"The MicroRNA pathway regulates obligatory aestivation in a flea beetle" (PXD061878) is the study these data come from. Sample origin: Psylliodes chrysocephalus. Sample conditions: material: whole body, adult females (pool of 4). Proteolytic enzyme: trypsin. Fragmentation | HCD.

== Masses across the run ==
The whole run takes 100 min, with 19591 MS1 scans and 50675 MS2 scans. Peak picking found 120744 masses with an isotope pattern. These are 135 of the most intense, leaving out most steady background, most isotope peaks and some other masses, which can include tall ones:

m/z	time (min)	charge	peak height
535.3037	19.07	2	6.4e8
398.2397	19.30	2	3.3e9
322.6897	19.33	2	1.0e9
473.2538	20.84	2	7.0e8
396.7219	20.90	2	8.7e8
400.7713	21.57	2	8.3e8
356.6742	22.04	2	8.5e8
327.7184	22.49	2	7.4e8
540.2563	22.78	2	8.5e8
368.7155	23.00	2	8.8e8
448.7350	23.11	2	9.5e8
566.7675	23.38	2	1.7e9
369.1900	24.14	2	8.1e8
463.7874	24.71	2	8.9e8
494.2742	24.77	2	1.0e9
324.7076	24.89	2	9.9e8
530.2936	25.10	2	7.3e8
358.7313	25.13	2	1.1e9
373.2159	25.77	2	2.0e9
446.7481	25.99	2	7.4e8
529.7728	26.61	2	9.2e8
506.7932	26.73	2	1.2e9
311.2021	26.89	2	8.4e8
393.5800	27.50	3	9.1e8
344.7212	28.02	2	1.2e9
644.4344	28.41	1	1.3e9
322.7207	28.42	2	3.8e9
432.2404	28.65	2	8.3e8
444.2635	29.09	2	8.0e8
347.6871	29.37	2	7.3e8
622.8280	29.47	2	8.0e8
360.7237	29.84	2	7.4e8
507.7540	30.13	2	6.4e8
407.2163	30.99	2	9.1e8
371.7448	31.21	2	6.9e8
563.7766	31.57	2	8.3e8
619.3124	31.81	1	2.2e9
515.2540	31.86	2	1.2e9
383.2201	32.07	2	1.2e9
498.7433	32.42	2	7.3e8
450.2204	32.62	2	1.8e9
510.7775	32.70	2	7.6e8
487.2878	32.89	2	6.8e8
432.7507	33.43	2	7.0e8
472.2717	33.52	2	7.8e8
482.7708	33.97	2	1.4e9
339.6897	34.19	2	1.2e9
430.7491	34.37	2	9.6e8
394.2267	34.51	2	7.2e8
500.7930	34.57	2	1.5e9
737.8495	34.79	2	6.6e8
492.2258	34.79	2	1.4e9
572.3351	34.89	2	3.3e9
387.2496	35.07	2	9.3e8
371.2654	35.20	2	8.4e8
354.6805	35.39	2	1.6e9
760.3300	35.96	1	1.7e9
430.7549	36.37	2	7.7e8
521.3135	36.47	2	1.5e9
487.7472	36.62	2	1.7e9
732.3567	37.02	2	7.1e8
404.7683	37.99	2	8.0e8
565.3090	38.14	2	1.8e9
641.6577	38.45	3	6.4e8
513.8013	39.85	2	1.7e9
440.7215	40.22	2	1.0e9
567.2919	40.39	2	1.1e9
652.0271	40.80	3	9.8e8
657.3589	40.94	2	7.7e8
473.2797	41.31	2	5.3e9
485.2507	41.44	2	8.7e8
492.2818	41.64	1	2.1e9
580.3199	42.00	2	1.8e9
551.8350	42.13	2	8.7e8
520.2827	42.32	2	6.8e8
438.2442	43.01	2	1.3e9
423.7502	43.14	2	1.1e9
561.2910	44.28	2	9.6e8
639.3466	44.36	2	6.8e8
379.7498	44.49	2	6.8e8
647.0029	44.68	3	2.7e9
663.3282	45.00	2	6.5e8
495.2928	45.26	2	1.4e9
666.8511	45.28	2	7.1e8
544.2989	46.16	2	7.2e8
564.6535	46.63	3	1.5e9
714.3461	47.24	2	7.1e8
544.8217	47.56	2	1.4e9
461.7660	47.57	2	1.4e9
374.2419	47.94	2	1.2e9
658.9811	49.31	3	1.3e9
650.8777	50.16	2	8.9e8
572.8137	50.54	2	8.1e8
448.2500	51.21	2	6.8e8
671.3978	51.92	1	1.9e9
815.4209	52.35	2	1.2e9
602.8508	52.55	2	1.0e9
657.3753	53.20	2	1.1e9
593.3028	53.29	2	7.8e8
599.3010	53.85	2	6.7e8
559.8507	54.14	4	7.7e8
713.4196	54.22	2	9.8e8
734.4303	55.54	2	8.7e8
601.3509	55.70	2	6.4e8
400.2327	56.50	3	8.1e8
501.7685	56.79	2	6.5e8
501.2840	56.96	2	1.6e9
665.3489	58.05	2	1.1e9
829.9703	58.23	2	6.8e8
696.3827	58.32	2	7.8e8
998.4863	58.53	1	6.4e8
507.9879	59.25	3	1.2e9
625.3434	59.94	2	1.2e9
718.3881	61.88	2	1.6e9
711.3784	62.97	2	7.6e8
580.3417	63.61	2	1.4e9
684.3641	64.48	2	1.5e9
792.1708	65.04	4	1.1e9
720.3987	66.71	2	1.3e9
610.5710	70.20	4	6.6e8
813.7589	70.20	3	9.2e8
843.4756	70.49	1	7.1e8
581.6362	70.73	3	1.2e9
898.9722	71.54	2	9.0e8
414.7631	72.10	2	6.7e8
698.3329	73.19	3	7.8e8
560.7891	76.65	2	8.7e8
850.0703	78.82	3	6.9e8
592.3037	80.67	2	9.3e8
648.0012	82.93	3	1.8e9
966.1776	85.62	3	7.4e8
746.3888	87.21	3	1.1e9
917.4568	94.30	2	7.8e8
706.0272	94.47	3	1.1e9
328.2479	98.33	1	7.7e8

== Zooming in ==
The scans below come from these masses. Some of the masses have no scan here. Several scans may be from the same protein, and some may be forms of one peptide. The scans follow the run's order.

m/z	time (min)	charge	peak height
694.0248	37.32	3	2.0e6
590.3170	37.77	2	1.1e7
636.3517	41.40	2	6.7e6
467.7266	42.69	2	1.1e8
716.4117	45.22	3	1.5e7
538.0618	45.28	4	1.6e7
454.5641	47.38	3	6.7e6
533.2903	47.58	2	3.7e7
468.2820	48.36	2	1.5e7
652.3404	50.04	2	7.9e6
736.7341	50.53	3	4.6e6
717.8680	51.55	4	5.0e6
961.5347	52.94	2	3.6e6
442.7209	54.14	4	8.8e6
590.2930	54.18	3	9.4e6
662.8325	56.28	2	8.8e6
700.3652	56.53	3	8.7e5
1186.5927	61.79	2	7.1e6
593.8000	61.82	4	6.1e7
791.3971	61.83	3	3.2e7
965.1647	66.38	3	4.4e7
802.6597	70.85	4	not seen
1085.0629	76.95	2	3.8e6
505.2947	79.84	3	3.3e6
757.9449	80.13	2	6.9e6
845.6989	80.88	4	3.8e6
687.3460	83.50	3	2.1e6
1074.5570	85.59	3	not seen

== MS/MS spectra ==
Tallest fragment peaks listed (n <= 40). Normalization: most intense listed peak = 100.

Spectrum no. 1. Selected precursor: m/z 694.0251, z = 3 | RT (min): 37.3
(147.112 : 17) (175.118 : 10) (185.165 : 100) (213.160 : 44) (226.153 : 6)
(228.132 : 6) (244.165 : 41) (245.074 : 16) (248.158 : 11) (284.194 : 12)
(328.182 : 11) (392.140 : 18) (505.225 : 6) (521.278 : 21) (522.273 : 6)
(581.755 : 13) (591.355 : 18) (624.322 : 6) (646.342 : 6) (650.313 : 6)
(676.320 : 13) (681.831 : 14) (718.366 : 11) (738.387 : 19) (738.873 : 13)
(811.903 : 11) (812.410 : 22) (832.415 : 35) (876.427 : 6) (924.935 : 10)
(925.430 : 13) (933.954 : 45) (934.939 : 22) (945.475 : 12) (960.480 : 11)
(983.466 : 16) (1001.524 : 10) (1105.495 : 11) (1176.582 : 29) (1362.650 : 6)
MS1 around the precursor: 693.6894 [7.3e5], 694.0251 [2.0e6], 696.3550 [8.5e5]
Interpreted peaks: 147.112 y1 | 244.165 y2 | 591.355 y5 | 624.322 y10^2 | 1362.650 y11 | 681.831 y11^2 | 738.387 y12^2 | 811.903 y13^2 | 876.427 y14^2 | 933.954 y15^2 | 983.466 y16^2 | 213.160 b2 | 328.182 b3 | 832.415 b7 | 226.153 y2-H2O | 924.935 y15-H2O^2 | 925.430 y15-NH3^2 | 185.165 a2 | 245.074 int. DE | 392.140 int. DEF | 505.225 int. DEFL | 812.410 y13^2 M+1
Proposed peptides:
#1 IVDEFLDFEDHKPIHPK as its M+1 isotope - 99%
Protein: Reticulon-like protein (PSYICH_LOCUS14001, A0A9P0GMG5)

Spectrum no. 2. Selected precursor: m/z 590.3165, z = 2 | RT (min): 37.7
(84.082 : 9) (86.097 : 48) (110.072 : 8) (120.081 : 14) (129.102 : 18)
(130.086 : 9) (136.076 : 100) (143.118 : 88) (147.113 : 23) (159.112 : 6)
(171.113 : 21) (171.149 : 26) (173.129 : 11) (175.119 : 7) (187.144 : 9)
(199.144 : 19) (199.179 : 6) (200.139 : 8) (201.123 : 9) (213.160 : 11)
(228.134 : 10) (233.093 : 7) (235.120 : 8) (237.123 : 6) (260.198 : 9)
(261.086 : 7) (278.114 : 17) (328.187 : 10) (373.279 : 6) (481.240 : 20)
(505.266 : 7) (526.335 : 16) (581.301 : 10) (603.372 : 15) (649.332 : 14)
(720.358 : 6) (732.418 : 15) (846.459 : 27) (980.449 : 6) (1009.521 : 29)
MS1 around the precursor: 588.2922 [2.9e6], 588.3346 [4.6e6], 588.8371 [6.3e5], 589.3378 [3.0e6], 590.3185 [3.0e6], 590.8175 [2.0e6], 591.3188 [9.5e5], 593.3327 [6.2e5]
Interpreted peaks: 147.113 y1 | 260.198 y2 | 373.279 y3 | 603.372 y5 | 732.418 y6 | 846.459 y7 | 1009.521 y8 | 505.266 y8^2 | 171.113 b2 | 129.102 y1-H2O | 130.086 y1-NH3 | 143.118 a2 | 278.114 int. YN | 84.082 imm. K-NH3 | 86.097 imm. L/I | 136.076 imm. Y
Proposed peptides:
#1 GIYNETELLK - 99%
Protein: Eukaryotic translation initiation factor 3 subunit E (PSYICH_LOCUS14925, A0A9P0D885)

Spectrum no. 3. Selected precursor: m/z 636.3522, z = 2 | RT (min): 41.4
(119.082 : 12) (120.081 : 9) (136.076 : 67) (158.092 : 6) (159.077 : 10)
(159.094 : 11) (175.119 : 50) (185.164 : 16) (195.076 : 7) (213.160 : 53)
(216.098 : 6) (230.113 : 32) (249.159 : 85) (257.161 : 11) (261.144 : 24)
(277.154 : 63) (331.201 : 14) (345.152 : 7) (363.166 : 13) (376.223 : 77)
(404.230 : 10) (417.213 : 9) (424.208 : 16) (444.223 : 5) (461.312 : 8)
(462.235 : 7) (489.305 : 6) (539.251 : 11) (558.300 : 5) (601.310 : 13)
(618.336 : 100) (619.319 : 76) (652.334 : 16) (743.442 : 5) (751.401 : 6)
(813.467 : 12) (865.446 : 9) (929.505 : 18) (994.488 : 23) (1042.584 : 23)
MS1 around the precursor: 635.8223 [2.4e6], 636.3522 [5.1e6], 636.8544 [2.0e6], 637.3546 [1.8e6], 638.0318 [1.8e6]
Interpreted peaks: 175.119 y1 | 743.442 y6 | 929.505 y8 | 1042.584 y9 | 230.113 b2 | 158.092 y1-NH3 | 257.161 y2-NH3
Proposed peptides:
#1 TQIDANLEIVR - 90%
Protein: Reticulon-like protein (PSYICH_LOCUS14001, A0A9P0GMG5)

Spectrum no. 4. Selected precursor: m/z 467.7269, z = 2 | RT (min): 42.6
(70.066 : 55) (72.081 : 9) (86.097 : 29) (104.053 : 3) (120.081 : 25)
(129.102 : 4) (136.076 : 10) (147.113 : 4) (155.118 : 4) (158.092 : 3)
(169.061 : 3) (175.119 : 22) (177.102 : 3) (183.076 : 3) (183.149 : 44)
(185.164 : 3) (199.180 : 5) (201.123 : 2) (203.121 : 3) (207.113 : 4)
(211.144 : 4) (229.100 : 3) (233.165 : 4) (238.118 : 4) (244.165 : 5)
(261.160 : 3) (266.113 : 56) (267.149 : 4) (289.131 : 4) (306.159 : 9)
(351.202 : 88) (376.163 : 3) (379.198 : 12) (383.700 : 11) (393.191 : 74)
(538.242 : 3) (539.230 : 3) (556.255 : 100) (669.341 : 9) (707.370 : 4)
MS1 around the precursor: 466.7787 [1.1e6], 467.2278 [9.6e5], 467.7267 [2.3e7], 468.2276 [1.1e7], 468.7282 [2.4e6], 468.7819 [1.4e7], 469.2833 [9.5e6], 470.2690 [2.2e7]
Interpreted peaks: no assignments
Proposed peptides: none found

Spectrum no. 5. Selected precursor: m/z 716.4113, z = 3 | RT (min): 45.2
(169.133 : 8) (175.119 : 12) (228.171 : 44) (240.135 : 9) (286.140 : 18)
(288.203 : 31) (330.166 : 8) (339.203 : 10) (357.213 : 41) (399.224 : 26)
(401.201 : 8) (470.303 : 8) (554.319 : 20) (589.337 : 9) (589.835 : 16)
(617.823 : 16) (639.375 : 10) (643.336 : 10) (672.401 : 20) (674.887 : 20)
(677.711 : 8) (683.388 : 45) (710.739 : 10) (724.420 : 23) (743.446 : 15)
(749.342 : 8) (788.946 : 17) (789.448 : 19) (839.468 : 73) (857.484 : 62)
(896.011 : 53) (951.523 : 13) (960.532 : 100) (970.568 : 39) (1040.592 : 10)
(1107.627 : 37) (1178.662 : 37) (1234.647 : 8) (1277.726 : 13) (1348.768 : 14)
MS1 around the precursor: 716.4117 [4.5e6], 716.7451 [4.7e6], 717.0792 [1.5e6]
Interpreted peaks: 175.119 y1 | 288.203 y2 | 672.401 y6 | 743.446 y7 | 857.484 y8 | 970.568 y9 | 1107.627 y10 | 554.319 y10^2 | 1178.662 y11 | 589.835 y11^2 | 1277.726 y12 | 639.375 y12^2 | 1348.768 y13 | 674.887 y13^2 | 724.420 y14^2 | 788.946 y15^2 | 839.468 y16^2 | 896.011 y17^2 | 960.532 y18^2 | 683.388 y19^3 | 228.171 b2 | 357.213 b3 | 470.303 b4 | 1040.592 b10 | 589.337 b11^2 | 951.523 y18-H2O^2 | 339.203 b3-H2O | 710.739 p-NH3^3 | 330.166 int. TEV | 399.224 int. EVAV | 401.201 int. TEVA | 789.448 y15^2 M+1
Proposed peptides:
#1 VKEITEVAVAHINAGVVELR - 99%
Protein: Reticulon-like protein (PSYICH_LOCUS14001, A0A9P0GMG5)

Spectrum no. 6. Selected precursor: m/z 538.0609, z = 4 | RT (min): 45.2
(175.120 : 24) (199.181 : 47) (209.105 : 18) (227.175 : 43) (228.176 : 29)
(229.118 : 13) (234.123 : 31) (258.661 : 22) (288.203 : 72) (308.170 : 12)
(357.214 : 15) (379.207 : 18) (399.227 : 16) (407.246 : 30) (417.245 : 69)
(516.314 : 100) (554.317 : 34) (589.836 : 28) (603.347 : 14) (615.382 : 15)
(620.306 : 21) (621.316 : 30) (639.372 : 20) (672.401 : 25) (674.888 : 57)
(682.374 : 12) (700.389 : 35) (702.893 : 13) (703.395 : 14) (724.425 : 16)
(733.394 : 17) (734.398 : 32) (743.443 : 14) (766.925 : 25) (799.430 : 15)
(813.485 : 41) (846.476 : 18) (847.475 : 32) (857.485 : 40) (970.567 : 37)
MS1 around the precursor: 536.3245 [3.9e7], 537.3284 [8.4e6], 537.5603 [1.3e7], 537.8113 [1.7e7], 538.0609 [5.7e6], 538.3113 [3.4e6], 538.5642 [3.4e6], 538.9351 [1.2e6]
Interpreted peaks: 175.120 y1 | 288.203 y2 | 417.245 y3 | 516.314 y4 | 258.661 y4^2 | 615.382 y5 | 672.401 y6 | 743.443 y7 | 857.485 y8 | 970.567 y9 | 554.317 y10^2 | 589.836 y11^2 | 639.372 y12^2 | 674.888 y13^2 | 724.425 y14^2 | 357.214 b3 | 700.389 b6 | 702.893 b13^2 | 766.925 b15^2 | 682.374 b6-H2O | 209.105 int. AH | 229.118 int. EV | 308.170 int. VAH | 379.207 int. AVAH | 399.227 int. EVAV | 703.395 b13^2 M+1
Proposed peptides:
#1 VKEITEVAVAHINAGVVELR as its M+2 isotope - 99%
Protein: Reticulon-like protein (PSYICH_LOCUS14001, A0A9P0GMG5)

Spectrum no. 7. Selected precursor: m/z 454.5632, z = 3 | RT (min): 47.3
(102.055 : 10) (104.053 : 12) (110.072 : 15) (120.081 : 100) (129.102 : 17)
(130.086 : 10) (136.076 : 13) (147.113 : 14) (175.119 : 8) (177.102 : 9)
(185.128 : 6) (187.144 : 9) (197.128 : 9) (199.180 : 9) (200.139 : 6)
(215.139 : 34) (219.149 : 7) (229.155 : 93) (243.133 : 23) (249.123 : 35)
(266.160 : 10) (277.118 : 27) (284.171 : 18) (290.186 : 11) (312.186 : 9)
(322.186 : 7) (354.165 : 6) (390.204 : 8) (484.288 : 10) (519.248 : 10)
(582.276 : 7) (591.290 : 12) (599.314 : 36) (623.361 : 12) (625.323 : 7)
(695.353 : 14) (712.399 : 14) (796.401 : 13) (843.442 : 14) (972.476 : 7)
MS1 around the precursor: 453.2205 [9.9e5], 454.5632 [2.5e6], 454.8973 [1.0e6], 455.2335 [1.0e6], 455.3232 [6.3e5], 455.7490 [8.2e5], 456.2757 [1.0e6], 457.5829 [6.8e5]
Interpreted peaks: 147.113 y1 | 284.171 y2 | 484.288 y4 | 599.314 y5 | 712.399 y6 | 843.442 y7 | 972.476 y8 | 277.118 b2 | 390.204 b3 | 519.248 b4 | 129.102 y1-H2O | 130.086 y1-NH3 | 266.160 y2-H2O | 249.123 a2 | 215.139 int. EI-CO | 243.133 int. EI | 102.055 imm. E | 104.053 imm. M | 110.072 imm. H | 120.081 imm. F
Proposed peptides:
#1 FEIEMIDSLHK - 99%
Protein: Eukaryotic translation initiation factor 3 subunit E (PSYICH_LOCUS14925, A0A9P0D885)

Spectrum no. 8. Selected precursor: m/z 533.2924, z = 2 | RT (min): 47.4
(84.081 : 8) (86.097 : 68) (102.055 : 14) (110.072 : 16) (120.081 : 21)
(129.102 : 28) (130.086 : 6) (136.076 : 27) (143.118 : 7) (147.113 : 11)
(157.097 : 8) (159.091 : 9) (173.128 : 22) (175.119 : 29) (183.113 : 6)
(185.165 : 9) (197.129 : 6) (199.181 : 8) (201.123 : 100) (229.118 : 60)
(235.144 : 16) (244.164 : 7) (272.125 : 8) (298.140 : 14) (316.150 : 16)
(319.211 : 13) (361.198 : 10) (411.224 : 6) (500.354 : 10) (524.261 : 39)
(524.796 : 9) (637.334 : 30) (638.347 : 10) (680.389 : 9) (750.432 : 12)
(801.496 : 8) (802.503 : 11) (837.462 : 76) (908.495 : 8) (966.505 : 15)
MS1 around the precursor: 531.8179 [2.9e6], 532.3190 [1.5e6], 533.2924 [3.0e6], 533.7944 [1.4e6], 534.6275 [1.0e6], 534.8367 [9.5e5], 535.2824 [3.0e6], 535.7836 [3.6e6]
Interpreted peaks: 175.119 y1 | 361.198 y2 | 524.261 y3 | 750.432 y5 | 837.462 y6 | 966.505 y7 | 229.118 b2 | 316.150 b3 | 298.140 b3-H2O | 411.224 b4-H2O | 201.123 a2 | 86.097 imm. L/I | 102.055 imm. E | 136.076 imm. Y | 159.091 imm. W
Proposed peptides:
#1 VESLIYWR - 99%
Protein: Reticulon-like protein (PSYICH_LOCUS14001, A0A9P0GMG5)

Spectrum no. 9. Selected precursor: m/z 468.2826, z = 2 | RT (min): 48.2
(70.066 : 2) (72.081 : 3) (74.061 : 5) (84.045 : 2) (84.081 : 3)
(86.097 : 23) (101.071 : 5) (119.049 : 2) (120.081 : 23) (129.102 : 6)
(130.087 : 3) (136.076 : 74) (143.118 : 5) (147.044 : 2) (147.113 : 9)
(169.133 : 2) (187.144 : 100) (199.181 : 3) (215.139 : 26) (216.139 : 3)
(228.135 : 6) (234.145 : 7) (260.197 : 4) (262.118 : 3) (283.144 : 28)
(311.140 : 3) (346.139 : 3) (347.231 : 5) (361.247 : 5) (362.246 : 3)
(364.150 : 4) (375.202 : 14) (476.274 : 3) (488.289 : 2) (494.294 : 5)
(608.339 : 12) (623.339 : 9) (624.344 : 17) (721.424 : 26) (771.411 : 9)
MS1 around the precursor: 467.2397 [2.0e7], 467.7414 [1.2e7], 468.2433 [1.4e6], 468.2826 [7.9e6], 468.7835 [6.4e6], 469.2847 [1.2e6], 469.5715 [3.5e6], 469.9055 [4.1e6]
Interpreted peaks: 147.113 y1 | 234.145 y2 | 347.231 y3 | 494.294 y4 | 608.339 y5 | 721.424 y6 | 215.139 b2 | 129.102 y1-H2O | 130.087 y1-NH3 | 74.061 a1 | 187.144 a2 | 228.135 int. IN | 262.118 int. NF | 375.202 int. INF | 488.289 int. LINF | 84.081 imm. K-NH3 | 86.097 imm. L/I | 120.081 imm. F
Proposed peptides:
#1 TLINFLSK - 99%
Protein: Eukaryotic translation initiation factor 3 subunit E (PSYICH_LOCUS14925, A0A9P0D885)

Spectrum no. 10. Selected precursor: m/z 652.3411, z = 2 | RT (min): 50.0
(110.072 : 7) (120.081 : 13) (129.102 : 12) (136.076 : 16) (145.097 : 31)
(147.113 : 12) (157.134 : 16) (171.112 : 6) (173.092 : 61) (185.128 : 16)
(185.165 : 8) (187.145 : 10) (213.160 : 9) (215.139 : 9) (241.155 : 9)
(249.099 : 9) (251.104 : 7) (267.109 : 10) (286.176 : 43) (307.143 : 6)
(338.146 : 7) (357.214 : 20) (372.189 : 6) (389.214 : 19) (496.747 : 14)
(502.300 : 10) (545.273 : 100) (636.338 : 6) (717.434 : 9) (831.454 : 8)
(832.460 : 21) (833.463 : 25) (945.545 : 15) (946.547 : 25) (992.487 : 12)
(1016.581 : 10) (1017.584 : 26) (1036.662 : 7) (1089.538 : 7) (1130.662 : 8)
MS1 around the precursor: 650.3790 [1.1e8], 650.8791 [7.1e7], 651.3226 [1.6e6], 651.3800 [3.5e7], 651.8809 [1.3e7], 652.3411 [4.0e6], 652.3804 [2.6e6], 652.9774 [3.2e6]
Interpreted peaks: 147.113 y1 | 307.143 y2 | 992.487 y9 | 496.747 y9^2 | 1089.538 y10 | 545.273 y10^2 | 215.139 b2 | 129.102 y1-H2O | 832.460 b9-H2O | 187.145 a2 | 120.081 imm. F
Proposed peptides:
#1 ITPPDAAAIFC(cam)K - 90%
Protein: Reticulon-like protein (PSYICH_LOCUS14001, A0A9P0GMG5)
Likely interfering peptide: TALAIDTIINQK [z=2] - 173.092 b2 | 286.176 b3 | 357.214 b4 | 389.214 y3 | 502.300 y4 | 831.454 y7

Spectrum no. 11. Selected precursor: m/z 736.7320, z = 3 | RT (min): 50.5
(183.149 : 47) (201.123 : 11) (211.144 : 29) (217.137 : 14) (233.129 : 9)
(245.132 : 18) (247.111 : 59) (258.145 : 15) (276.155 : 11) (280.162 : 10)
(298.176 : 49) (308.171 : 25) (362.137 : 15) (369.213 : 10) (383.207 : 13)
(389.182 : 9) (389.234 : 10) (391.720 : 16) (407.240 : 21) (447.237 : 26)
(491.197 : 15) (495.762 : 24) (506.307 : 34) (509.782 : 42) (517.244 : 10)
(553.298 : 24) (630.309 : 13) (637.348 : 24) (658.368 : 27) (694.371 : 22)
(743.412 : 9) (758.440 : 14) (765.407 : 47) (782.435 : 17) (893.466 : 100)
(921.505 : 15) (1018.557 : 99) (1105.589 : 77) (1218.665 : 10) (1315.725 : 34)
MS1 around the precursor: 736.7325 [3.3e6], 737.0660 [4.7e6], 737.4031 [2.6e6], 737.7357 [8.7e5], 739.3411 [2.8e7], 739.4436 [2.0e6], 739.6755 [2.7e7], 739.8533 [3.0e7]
Interpreted peaks: 276.155 y2 | 758.440 y6 | 921.505 y7 | 1018.557 y8 | 509.782 y8^2 | 1105.589 y9 | 553.298 y9^2 | 1218.665 y10 | 1315.725 y11 | 658.368 y11^2 | 308.171 b3 | 407.240 b4 | 506.307 b5 | 637.348 b6 | 694.371 b7 | 765.407 b8 | 383.207 b8^2 | 893.466 b9 | 447.237 b9^2 | 495.762 b10^2 | 258.145 y2-H2O | 183.149 int. PL-CO | 201.123 int. LS | 211.144 int. PL | 298.176 int. PLS | 389.182 int. PYQ | 517.244 int. PYQQ | 743.412 int. PYQQLI
Proposed peptides:
#1 LGHVVMGAQPLSPYQQLIEK - 99%
Protein: Eukaryotic translation initiation factor 3 subunit E (PSYICH_LOCUS14925, A0A9P0D885)

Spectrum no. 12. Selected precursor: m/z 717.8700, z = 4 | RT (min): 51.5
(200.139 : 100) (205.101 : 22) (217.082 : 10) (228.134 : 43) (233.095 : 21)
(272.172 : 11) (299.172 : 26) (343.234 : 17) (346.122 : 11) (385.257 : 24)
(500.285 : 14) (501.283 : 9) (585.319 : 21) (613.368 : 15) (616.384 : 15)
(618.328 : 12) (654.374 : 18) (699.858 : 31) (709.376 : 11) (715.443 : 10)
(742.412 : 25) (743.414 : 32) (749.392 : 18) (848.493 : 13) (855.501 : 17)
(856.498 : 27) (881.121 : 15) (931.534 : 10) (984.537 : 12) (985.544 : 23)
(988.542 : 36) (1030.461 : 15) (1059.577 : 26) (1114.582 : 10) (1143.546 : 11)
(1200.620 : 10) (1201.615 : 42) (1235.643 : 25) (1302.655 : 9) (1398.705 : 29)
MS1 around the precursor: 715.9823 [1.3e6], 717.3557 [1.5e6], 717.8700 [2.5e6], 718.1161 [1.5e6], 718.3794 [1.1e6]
Interpreted peaks: 343.234 y3 | 848.493 y7 | 1235.643 y11 | 618.328 y11^2 | 1398.705 y12 | 699.858 y12^2 | 749.392 y13^2 | 228.134 b2 | 299.172 b3 | 1143.546 b10 | 200.139 a2
Proposed peptides:
#1 NIAVNLDKDC(cam)NIVYGGC(cam)LEFTKPVK as its M+1 isotope - 90%
Protein: MD-2-related lipid-recognition domain-containing protein (PSYICH_LOCUS5310, A0A9P0CL07)

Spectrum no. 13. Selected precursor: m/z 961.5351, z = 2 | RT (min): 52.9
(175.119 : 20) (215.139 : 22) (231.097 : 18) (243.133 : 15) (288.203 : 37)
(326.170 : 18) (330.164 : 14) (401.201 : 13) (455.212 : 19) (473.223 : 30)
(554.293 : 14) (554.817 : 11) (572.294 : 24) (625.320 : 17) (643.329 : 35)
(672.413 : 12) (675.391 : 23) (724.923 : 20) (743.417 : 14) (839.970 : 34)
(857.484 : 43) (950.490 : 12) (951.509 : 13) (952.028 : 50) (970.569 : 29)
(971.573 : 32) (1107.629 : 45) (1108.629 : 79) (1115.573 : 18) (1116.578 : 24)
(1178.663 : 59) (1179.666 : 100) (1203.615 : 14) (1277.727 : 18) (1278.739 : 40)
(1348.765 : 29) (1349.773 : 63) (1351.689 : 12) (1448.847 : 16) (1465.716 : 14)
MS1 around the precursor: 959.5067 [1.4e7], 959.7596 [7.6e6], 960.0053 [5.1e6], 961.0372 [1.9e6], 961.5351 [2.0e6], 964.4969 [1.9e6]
Interpreted peaks: 175.119 y1 | 288.203 y2 | 672.413 y6 | 857.484 y8 | 970.569 y9 | 1107.629 y10 | 1178.663 y11 | 1277.727 y12 | 1348.765 y13 | 243.133 b2 | 473.223 b4 | 572.294 b5 | 643.329 b6 | 950.490 b9 | 326.170 b3-H2O | 455.212 b4-H2O | 625.320 b6-H2O | 743.417 b15-H2O^2 | 215.139 a2 | 952.028 p-NH3^2 | 231.097 int. TE | 330.164 int. TEV | 401.201 int. TEVA | 971.573 y9 M+1 | 1108.629 y10 M+1 | 1179.666 y11 M+1 | 1278.739 y12 M+1 | 1349.773 y13 M+1
Proposed peptides:
#1 EITEVAVAHINAGVVELR as its M+2 isotope - 99%
Protein: Reticulon-like protein (PSYICH_LOCUS14001, A0A9P0GMG5)

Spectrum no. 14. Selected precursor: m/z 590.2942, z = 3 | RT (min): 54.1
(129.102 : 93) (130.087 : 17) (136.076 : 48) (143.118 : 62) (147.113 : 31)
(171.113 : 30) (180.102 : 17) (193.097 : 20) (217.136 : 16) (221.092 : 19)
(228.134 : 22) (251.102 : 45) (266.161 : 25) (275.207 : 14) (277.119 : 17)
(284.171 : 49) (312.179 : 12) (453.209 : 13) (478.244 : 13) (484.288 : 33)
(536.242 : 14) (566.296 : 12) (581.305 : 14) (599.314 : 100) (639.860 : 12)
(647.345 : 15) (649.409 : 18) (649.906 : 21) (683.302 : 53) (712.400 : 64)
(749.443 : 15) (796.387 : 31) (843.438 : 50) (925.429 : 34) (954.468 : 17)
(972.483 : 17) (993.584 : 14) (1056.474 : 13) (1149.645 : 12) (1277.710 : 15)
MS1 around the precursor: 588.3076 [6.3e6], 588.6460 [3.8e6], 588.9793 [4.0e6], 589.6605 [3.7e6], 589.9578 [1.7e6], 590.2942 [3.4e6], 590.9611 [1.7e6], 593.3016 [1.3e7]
Interpreted peaks: 147.113 y1 | 284.171 y2 | 484.288 y4 | 599.314 y5 | 712.400 y6 | 843.438 y7 | 972.483 y8 | 683.302 b5 | 796.387 b6 | 925.429 b7 | 1056.474 b8 | 129.102 y1-H2O | 130.087 y1-NH3 | 266.161 y2-H2O | 581.305 y5-H2O | 954.468 y8-H2O | 251.102 a2 | 277.119 int. FE | 453.209 int. DSLH | 136.076 imm. Y
Proposed peptides:
#1 DYKFEIEMIDSLHK as its M+1 isotope - 99%
Protein: Eukaryotic translation initiation factor 3 subunit E (PSYICH_LOCUS14925, A0A9P0D885)

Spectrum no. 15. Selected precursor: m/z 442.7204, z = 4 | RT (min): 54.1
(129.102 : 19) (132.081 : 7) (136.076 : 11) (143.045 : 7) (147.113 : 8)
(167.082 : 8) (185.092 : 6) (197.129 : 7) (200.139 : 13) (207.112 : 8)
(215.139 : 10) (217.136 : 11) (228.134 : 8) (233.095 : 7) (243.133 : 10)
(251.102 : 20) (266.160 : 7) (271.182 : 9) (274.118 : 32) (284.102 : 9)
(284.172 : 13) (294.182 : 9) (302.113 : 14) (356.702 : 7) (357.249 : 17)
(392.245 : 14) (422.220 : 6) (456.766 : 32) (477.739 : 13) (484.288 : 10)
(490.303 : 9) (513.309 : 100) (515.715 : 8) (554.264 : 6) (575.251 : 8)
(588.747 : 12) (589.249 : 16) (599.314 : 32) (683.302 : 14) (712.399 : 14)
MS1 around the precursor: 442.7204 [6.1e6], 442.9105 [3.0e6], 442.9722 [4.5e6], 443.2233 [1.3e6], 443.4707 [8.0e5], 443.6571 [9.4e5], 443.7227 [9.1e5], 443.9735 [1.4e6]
Relative to scan 7, the neutral mass is about 406.18 Da heavier. Shared peaks include that scan's y1, y2, y4, y5 and y6. Moved by the same mass: scan 7's b2 to 683.302 (b5 here).
Interpreted peaks: 147.113 y1 | 284.172 y2 | 484.288 y4 | 599.314 y5 | 712.399 y6 | 356.702 y6^2 | 422.220 y7^2 | 554.264 b4 | 683.302 b5 | 129.102 y1-H2O | 266.160 y2-H2O | 477.739 y8-H2O^2 | 251.102 a2 | 136.076 imm. Y
Proposed peptides:
#1 DYKFEIEMIDSLHK - 99%
Protein: Eukaryotic translation initiation factor 3 subunit E (PSYICH_LOCUS14925, A0A9P0D885)

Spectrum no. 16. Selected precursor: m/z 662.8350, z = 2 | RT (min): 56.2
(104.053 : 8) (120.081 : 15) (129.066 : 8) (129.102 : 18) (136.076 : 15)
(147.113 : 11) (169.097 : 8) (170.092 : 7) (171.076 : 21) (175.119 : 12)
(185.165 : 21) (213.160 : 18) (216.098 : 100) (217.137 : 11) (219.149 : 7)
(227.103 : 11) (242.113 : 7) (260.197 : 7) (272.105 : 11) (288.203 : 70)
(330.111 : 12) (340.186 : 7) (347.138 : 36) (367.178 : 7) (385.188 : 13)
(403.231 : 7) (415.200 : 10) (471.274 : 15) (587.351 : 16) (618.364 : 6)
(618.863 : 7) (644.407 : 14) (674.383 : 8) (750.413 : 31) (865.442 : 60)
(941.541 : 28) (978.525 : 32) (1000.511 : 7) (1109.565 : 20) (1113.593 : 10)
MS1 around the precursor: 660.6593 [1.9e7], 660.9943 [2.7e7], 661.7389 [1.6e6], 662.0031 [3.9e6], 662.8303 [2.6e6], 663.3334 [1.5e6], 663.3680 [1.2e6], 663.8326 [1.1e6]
Interpreted peaks: 175.119 y1 | 288.203 y2 | 403.231 y3 | 587.351 y5 | 750.413 y6 | 865.442 y7 | 978.525 y8 | 1109.565 y9 | 216.098 b2 | 347.138 b3 | 330.111 b3-NH3 | 104.053 imm. M | 136.076 imm. Y
Proposed peptides:
#1 TNMIDYAIDIR - 99%
Protein: Eukaryotic translation initiation factor 3 subunit E (PSYICH_LOCUS14925, A0A9P0D885)

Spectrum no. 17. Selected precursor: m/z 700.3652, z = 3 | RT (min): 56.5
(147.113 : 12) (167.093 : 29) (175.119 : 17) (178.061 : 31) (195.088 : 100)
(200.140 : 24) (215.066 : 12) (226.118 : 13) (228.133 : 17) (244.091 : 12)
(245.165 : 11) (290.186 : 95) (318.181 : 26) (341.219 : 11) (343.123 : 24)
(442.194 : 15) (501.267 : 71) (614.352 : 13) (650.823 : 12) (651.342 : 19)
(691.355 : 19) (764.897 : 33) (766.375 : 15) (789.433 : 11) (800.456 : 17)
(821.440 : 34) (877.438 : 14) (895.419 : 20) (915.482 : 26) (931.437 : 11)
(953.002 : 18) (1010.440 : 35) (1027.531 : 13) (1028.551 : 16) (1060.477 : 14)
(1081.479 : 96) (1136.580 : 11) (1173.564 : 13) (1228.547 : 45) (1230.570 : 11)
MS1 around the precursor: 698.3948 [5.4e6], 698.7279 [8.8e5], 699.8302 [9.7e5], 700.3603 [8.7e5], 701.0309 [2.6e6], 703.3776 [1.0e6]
Interpreted peaks: 147.113 y1 | 501.267 y4 | 614.352 y5 | 800.456 y7 | 915.482 y8 | 1028.551 y9 | 953.002 y16^2 | 195.088 b2 | 167.093 a2
Proposed peptides:
#1 GHPFKDFLELDVSLPQEK - 90%
Protein: Reticulon-like protein (PSYICH_LOCUS14001, A0A9P0GMG5)

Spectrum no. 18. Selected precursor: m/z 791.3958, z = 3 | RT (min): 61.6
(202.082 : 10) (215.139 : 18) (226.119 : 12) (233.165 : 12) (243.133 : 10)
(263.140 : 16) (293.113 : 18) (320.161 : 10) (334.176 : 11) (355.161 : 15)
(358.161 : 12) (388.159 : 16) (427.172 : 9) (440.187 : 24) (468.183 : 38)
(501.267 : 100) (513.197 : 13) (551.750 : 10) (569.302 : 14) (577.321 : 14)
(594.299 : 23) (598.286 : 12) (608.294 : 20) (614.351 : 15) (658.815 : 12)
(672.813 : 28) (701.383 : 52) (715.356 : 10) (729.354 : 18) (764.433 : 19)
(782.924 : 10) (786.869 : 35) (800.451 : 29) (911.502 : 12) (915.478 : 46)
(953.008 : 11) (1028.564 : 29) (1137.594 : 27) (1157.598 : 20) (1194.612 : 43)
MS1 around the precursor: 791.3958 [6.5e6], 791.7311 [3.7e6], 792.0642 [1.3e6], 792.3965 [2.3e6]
Relative to scan 17, the neutral mass is about 273.09 Da heavier. Shared peaks include that scan's y4, y5, y7, y8, y9 and y16^2. Shifted by that mass: scan 17's b2 to 468.183 (b5 here).
Interpreted peaks: 501.267 y4 | 614.351 y5 | 701.383 y6 | 800.451 y7 | 915.478 y8 | 1028.564 y9 | 1157.598 y10 | 953.008 y16^2 | 468.183 b5 | 551.750 b10^2 | 608.294 b11^2 | 672.813 b12^2 | 729.354 b13^2 | 786.869 b14^2 | 440.187 a5 | 215.139 int. LE-CO | 226.119 int. PQ | 243.133 int. LE | 355.161 int. PQE | 358.161 int. ELD
Proposed peptides:
#1 TGDGHPFKDFLELDVSLPQEK - 90%
Protein: Reticulon-like protein (PSYICH_LOCUS14001, A0A9P0GMG5)

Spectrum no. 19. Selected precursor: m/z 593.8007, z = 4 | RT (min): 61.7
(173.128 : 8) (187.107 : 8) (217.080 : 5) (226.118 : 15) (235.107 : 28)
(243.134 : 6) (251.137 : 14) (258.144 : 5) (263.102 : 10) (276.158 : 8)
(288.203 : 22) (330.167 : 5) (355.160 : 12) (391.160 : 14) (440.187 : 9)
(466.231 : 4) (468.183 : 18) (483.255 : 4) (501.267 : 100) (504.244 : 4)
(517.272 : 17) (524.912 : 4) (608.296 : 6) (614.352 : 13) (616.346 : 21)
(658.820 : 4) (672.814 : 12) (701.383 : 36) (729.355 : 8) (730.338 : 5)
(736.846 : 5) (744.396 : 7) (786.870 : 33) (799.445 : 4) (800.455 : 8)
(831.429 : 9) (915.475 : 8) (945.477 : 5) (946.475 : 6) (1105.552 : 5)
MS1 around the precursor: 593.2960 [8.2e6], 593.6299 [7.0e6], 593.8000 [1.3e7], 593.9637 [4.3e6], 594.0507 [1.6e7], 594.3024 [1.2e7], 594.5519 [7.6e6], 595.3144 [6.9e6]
Same neutral mass as scan 18, at another charge and at about the same time. The peaks in common include scan 18's b12^2, b13^2, b14^2, y4, y5, y6, y7 and y8.
Interpreted peaks: 276.158 y2 | 501.267 y4 | 251.137 y4^2 | 614.352 y5 | 701.383 y6 | 800.455 y7 | 915.475 y8 | 468.183 b5 | 608.296 b11^2 | 672.814 b12^2 | 729.355 b13^2 | 786.870 b14^2 | 524.912 b14^3 | 258.144 y2-H2O | 483.255 y4-H2O | 440.187 a5 | 187.107 int. VS | 226.118 int. PQ | 235.107 int. DF-CO | 243.134 int. LE | 263.102 int. DF | 355.160 int. PQE
Proposed peptides:
#1 TGDGHPFKDFLELDVSLPQEK - 90%
Protein: Reticulon-like protein (PSYICH_LOCUS14001, A0A9P0GMG5)

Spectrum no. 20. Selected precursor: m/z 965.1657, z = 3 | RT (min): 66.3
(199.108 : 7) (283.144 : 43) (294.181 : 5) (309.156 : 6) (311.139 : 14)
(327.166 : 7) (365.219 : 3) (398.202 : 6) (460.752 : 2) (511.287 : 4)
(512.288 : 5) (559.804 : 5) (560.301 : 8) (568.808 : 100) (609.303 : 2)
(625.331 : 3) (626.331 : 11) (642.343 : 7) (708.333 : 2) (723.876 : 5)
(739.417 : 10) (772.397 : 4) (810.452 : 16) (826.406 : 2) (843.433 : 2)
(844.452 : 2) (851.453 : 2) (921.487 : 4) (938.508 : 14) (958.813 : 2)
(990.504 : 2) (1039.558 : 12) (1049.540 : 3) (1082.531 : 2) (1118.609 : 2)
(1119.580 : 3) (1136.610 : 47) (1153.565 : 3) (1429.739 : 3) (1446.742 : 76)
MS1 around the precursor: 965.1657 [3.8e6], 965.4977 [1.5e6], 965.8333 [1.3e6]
Interpreted peaks: no assignments
Proposed peptides: no reliable match

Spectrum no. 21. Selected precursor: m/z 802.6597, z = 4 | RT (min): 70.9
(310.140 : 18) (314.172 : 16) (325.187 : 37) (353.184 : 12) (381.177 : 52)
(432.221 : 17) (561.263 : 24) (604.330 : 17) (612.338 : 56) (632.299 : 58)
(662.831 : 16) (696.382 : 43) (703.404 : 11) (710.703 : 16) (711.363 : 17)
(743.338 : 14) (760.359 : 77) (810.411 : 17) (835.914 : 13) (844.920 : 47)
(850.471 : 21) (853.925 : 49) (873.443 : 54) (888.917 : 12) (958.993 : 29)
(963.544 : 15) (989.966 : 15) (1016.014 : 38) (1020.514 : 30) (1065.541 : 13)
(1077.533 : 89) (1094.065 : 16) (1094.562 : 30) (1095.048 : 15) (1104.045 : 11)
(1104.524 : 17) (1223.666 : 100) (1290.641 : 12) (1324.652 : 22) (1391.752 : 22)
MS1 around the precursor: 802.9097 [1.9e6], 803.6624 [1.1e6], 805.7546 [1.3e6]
Interpreted peaks: 432.221 y3 | 561.263 y4 | 632.299 y5 | 760.359 y6 | 873.443 y7 | 1020.514 y8 | 1077.533 y9 | 1290.641 y11 | 1324.652 b12 | 662.831 b12^2 | 711.363 b13^2 | 810.411 b15^2 | 853.925 b16^2 | 958.993 b18^2 | 1016.014 b19^2 | 1065.541 b20^2 | 710.703 b20^3 | 1094.065 b21^2 | 743.338 y6-NH3 | 1095.048 y20-NH3^2 | 325.187 int. PLN | 1094.562 b21^2 M+1
Proposed peptides:
#1 KLDDLMATIGHEPPTSPLNVGFLQAEQER as its M+1 isotope - 99%
Protein: Uncharacterized protein (PSYICH_LOCUS12632, A0A9P0D0I9)

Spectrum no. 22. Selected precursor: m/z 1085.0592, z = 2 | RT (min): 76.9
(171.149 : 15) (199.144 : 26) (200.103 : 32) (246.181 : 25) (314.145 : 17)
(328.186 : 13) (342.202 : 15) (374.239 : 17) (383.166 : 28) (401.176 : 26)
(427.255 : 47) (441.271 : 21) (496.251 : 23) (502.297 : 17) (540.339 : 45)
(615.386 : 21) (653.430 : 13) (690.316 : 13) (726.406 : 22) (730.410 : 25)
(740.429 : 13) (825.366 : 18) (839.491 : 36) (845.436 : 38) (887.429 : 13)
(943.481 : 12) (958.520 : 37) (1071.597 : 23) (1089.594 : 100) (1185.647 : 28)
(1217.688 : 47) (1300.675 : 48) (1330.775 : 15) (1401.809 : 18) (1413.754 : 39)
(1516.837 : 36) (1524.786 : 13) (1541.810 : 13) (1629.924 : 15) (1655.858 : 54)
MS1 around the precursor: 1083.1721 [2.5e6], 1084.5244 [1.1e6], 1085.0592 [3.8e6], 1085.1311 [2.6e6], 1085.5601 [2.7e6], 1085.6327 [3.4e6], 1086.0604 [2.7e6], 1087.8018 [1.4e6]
Interpreted peaks: 246.181 y2 | 374.239 y3 | 502.297 y4 | 615.386 y5 | 730.410 y6 | 845.436 y7 | 958.520 y8 | 1071.597 y9 | 1185.647 y10 | 1300.675 y11 | 1413.754 y12 | 1541.810 y13 | 1655.858 y14 | 200.103 b2 | 314.145 b3 | 401.176 b4 | 1524.786 y13-NH3 | 383.166 b4-H2O | 496.251 b5-H2O | 342.202 int. LLD
Proposed peptides:
#1 AQNSINQLDNLLDDLQQVK - 99%
Protein: Uncharacterized protein (PSYICH_LOCUS12632, A0A9P0D0I9)

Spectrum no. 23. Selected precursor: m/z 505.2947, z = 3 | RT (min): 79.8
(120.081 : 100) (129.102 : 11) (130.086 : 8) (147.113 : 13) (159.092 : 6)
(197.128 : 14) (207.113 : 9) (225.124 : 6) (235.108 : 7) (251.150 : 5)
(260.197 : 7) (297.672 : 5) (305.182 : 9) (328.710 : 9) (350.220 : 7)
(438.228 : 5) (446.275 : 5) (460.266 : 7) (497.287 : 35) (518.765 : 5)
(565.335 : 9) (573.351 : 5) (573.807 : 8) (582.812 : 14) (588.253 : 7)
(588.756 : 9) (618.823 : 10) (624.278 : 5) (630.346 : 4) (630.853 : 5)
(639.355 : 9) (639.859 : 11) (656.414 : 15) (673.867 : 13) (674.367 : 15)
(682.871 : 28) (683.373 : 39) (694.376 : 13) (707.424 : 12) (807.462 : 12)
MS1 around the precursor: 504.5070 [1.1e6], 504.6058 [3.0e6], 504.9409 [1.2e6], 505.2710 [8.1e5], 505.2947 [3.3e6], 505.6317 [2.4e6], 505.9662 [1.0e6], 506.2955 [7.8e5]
Interpreted peaks: 147.113 y1 | 305.182 y3 | 565.335 y5 | 694.376 y6 | 807.462 y7 | 251.150 b2 | 350.220 b3 | 497.287 b4 | 297.672 b5^2 | 707.424 b6 | 129.102 y1-H2O | 130.086 y1-NH3 | 120.081 imm. F
Proposed peptides:
#1 HLVFPLLEFLSAK - 90%
Protein: Eukaryotic translation initiation factor 3 subunit E (PSYICH_LOCUS14925, A0A9P0D885)

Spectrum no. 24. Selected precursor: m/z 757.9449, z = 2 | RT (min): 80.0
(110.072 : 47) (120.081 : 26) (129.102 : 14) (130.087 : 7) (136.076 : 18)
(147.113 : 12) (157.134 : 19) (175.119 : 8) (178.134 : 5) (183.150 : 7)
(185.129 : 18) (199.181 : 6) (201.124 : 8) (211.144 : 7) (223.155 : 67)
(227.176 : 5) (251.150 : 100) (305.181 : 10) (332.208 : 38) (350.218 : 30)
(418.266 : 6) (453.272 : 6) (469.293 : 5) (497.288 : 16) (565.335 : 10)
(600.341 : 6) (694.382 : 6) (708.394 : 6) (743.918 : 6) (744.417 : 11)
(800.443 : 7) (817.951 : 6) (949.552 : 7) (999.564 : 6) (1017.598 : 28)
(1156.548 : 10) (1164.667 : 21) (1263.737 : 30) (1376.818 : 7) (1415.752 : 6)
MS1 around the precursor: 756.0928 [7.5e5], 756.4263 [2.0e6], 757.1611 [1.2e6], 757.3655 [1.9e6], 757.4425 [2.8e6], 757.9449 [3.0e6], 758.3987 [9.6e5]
Interpreted peaks: 147.113 y1 | 305.181 y3 | 418.266 y4 | 565.335 y5 | 694.382 y6 | 1017.598 y9 | 1164.667 y10 | 1263.737 y11 | 1376.818 y12 | 251.150 b2 | 350.218 b3 | 497.288 b4 | 949.552 b8 | 129.102 y1-H2O | 130.087 y1-NH3 | 201.124 y2-NH3 | 332.208 b3-H2O | 223.155 a2 | 469.293 a4 | 183.150 int. PL-CO | 199.181 int. LL-CO | 211.144 int. PL | 227.176 int. LL | 453.272 int. PLLE | 600.341 int. PLLEF | 110.072 imm. H | 120.081 imm. F
Proposed peptides:
#1 HLVFPLLEFLSAK as its M+1 isotope - 99%
Protein: Eukaryotic translation initiation factor 3 subunit E (PSYICH_LOCUS14925, A0A9P0D885)

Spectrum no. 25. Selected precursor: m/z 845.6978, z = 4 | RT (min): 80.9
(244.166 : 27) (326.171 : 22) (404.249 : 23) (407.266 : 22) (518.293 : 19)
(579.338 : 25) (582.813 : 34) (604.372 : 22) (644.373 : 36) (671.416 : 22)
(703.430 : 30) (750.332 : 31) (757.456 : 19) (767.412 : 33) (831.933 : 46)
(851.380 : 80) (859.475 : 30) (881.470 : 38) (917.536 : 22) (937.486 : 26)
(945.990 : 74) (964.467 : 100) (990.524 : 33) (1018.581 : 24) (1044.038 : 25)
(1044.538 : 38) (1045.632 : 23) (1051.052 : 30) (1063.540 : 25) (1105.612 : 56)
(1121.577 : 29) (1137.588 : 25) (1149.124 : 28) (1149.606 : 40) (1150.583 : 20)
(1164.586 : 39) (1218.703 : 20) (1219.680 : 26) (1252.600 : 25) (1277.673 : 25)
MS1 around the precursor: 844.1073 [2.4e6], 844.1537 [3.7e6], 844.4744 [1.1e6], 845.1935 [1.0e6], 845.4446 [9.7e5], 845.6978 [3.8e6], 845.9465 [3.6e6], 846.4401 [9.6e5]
Interpreted peaks: 750.332 y6 | 851.380 y7 | 964.467 y8 | 1063.540 y9 | 1164.586 y10 | 579.338 b5 | 518.293 b9^2 | 582.813 b10^2 | 767.412 b13^2 | 831.933 b14^2 | 881.470 b15^2 | 945.990 b16^2 | 1051.052 b18^2 | 937.486 b16-NH3^2 | 1149.124 b20-H2O^2 | 1149.606 b20-NH3^2 | 326.171 int. VEP
Proposed peptides:
#1 RSHVVSQLQELQQEVEPILTVITDEEVMK as its M+2 isotope - 99%
Protein: Eukaryotic translation initiation factor 3 subunit E (PSYICH_LOCUS14925, A0A9P0D885)

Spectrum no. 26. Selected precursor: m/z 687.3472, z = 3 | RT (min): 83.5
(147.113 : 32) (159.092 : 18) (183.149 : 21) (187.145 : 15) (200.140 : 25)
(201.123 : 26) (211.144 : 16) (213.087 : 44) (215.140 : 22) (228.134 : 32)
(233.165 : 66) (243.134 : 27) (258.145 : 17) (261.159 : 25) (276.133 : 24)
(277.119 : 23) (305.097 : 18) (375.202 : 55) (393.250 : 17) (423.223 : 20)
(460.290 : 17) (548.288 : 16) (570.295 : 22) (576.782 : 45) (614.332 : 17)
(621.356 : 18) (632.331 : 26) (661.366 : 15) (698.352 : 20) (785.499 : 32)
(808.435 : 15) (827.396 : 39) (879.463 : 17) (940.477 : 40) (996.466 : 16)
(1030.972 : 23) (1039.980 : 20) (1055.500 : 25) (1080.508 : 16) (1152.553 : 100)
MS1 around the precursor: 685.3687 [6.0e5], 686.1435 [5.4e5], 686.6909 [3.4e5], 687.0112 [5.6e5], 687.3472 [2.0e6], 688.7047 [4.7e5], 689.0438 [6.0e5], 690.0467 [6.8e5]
Interpreted peaks: 147.113 y1 | 423.223 y3 | 570.295 y4 | 698.352 y5 | 827.396 y6 | 940.477 y7 | 1055.500 y8 | 1152.553 y9 | 576.782 y9^2 | 261.159 b2 | 375.202 b3 | 632.331 b6 | 258.145 y2-H2O | 614.332 b6-H2O | 233.165 a2 | 200.140 int. IN-CO | 213.087 int. PD | 215.140 int. IE-CO | 228.134 int. IN | 243.134 int. IE | 276.133 int. FQ | 277.119 int. FE
Proposed peptides:
#1 FINIGSFQPDIEQFFEK as its M+1 isotope - 99%
Protein: Cytochrome P450 (PSYICH_LOCUS700, A0A9P0G7P2)

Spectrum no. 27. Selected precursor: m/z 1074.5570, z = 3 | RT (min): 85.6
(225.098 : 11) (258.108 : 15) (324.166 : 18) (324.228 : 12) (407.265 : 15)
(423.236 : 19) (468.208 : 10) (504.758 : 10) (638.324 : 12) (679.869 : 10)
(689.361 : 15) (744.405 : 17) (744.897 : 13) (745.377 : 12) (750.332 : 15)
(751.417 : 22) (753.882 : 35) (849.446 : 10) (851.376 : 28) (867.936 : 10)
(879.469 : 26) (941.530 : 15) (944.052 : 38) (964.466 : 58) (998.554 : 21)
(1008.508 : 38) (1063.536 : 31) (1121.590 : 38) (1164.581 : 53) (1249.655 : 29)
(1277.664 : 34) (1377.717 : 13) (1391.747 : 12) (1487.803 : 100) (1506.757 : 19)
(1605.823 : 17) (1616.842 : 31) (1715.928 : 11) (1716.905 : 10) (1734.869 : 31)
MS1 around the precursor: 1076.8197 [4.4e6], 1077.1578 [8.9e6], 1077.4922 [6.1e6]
Interpreted peaks: 750.332 y6 | 851.376 y7 | 964.466 y8 | 1063.536 y9 | 1164.581 y10 | 1277.664 y11 | 1487.803 y13 | 744.405 y13^2 | 1616.842 y14 | 1715.928 y15 | 225.098 b2 | 324.166 b3 | 423.236 b4 | 638.324 b6 | 751.417 b7 | 879.469 b8 | 1008.508 b9 | 504.758 b9^2 | 1121.590 b10 | 1249.655 b11 | 1377.717 b12 | 689.361 b12^2 | 1506.757 b13 | 753.882 b13^2 | 1605.823 b14 | 1734.869 b15 | 867.936 b15^2 | 258.108 int. QE | 324.228 int. PIL
Proposed peptides:
#1 SHVVSQLQELQQEVEPILTVITDEEVMK - 99%
Protein: Eukaryotic translation initiation factor 3 subunit E (PSYICH_LOCUS14925, A0A9P0D885)

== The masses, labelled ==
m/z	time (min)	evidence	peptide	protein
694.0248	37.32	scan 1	IVDEFLDFEDHKPIHPK as its M+1 isotope	Reticulon-like protein (A0A9P0GMG5)
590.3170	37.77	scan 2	GIYNETELLK	Eukaryotic translation initiation factor 3 subunit E (A0A9P0D885)
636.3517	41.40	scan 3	TQIDANLEIVR	Reticulon-like protein (A0A9P0GMG5)
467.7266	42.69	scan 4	unlabelled	-
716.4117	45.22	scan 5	VKEITEVAVAHINAGVVELR	Reticulon-like protein (A0A9P0GMG5)
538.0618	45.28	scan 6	VKEITEVAVAHINAGVVELR as its M+2 isotope	Reticulon-like protein (A0A9P0GMG5)
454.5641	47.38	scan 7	FEIEMIDSLHK	Eukaryotic translation initiation factor 3 subunit E (A0A9P0D885)
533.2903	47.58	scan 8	VESLIYWR	Reticulon-like protein (A0A9P0GMG5)
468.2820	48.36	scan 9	TLINFLSK	Eukaryotic translation initiation factor 3 subunit E (A0A9P0D885)
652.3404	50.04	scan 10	ITPPDAAAIFC(cam)K	Reticulon-like protein (A0A9P0GMG5)
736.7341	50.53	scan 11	LGHVVMGAQPLSPYQQLIEK	Eukaryotic translation initiation factor 3 subunit E (A0A9P0D885)
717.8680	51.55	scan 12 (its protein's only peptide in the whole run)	NIAVNLDKDC(cam)NIVYGGC(cam)LEFTKPVK as its M+1 isotope	MD-2-related lipid-recognition domain-containing protein (A0A9P0CL07) (rests on one peptide)
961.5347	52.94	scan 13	EITEVAVAHINAGVVELR as its M+2 isotope	Reticulon-like protein (A0A9P0GMG5)
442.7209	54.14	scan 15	DYKFEIEMIDSLHK	Eukaryotic translation initiation factor 3 subunit E (A0A9P0D885)
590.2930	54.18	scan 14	DYKFEIEMIDSLHK as its M+1 isotope	Eukaryotic translation initiation factor 3 subunit E (A0A9P0D885)
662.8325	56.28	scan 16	TNMIDYAIDIR	Eukaryotic translation initiation factor 3 subunit E (A0A9P0D885)
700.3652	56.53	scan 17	GHPFKDFLELDVSLPQEK	Reticulon-like protein (A0A9P0GMG5)
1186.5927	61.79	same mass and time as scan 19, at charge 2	TGDGHPFKDFLELDVSLPQEK	Reticulon-like protein (A0A9P0GMG5)
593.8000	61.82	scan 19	TGDGHPFKDFLELDVSLPQEK	Reticulon-like protein (A0A9P0GMG5)
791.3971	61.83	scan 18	TGDGHPFKDFLELDVSLPQEK	Reticulon-like protein (A0A9P0GMG5)
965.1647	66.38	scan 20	unlabelled	-
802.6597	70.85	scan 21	KLDDLMATIGHEPPTSPLNVGFLQAEQER as its M+1 isotope	Uncharacterized protein (A0A9P0D0I9)
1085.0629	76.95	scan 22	AQNSINQLDNLLDDLQQVK	Uncharacterized protein (A0A9P0D0I9)
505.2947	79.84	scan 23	HLVFPLLEFLSAK	Eukaryotic translation initiation factor 3 subunit E (A0A9P0D885)
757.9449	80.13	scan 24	HLVFPLLEFLSAK as its M+1 isotope	Eukaryotic translation initiation factor 3 subunit E (A0A9P0D885)
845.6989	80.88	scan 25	RSHVVSQLQELQQEVEPILTVITDEEVMK as its M+2 isotope	Eukaryotic translation initiation factor 3 subunit E (A0A9P0D885)
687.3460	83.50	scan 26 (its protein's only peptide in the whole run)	FINIGSFQPDIEQFFEK as its M+1 isotope	Cytochrome P450 (A0A9P0G7P2) (rests on one peptide)
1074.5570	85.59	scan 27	SHVVSQLQELQQEVEPILTVITDEEVMK	Eukaryotic translation initiation factor 3 subunit E (A0A9P0D885)

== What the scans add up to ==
- Scans 1, 3, 5, 6, 8, 10, 13, 17, 18 and 19: 8 peptides of Reticulon-like protein (PSYICH_LOCUS14001, A0A9P0GMG5). These scans cover residues 141-157, 243-254, 270-277, 332-372 and 425-435 of its 461 residues.
- Scans 2, 7, 9, 11, 14, 15, 16, 23, 24, 25 and 27: 9 peptides of Eukaryotic translation initiation factor 3 subunit E (PSYICH_LOCUS14925, A0A9P0D885). These scans cover residues 17-39, 48-58, 75-103, 113-134 and 389-408 of its 440 residues.
- Scans 21 and 22: 2 peptides of Uncharacterized protein (PSYICH_LOCUS12632, A0A9P0D0I9). These scans cover residues 138-156 and 600-628 of its 729 residues.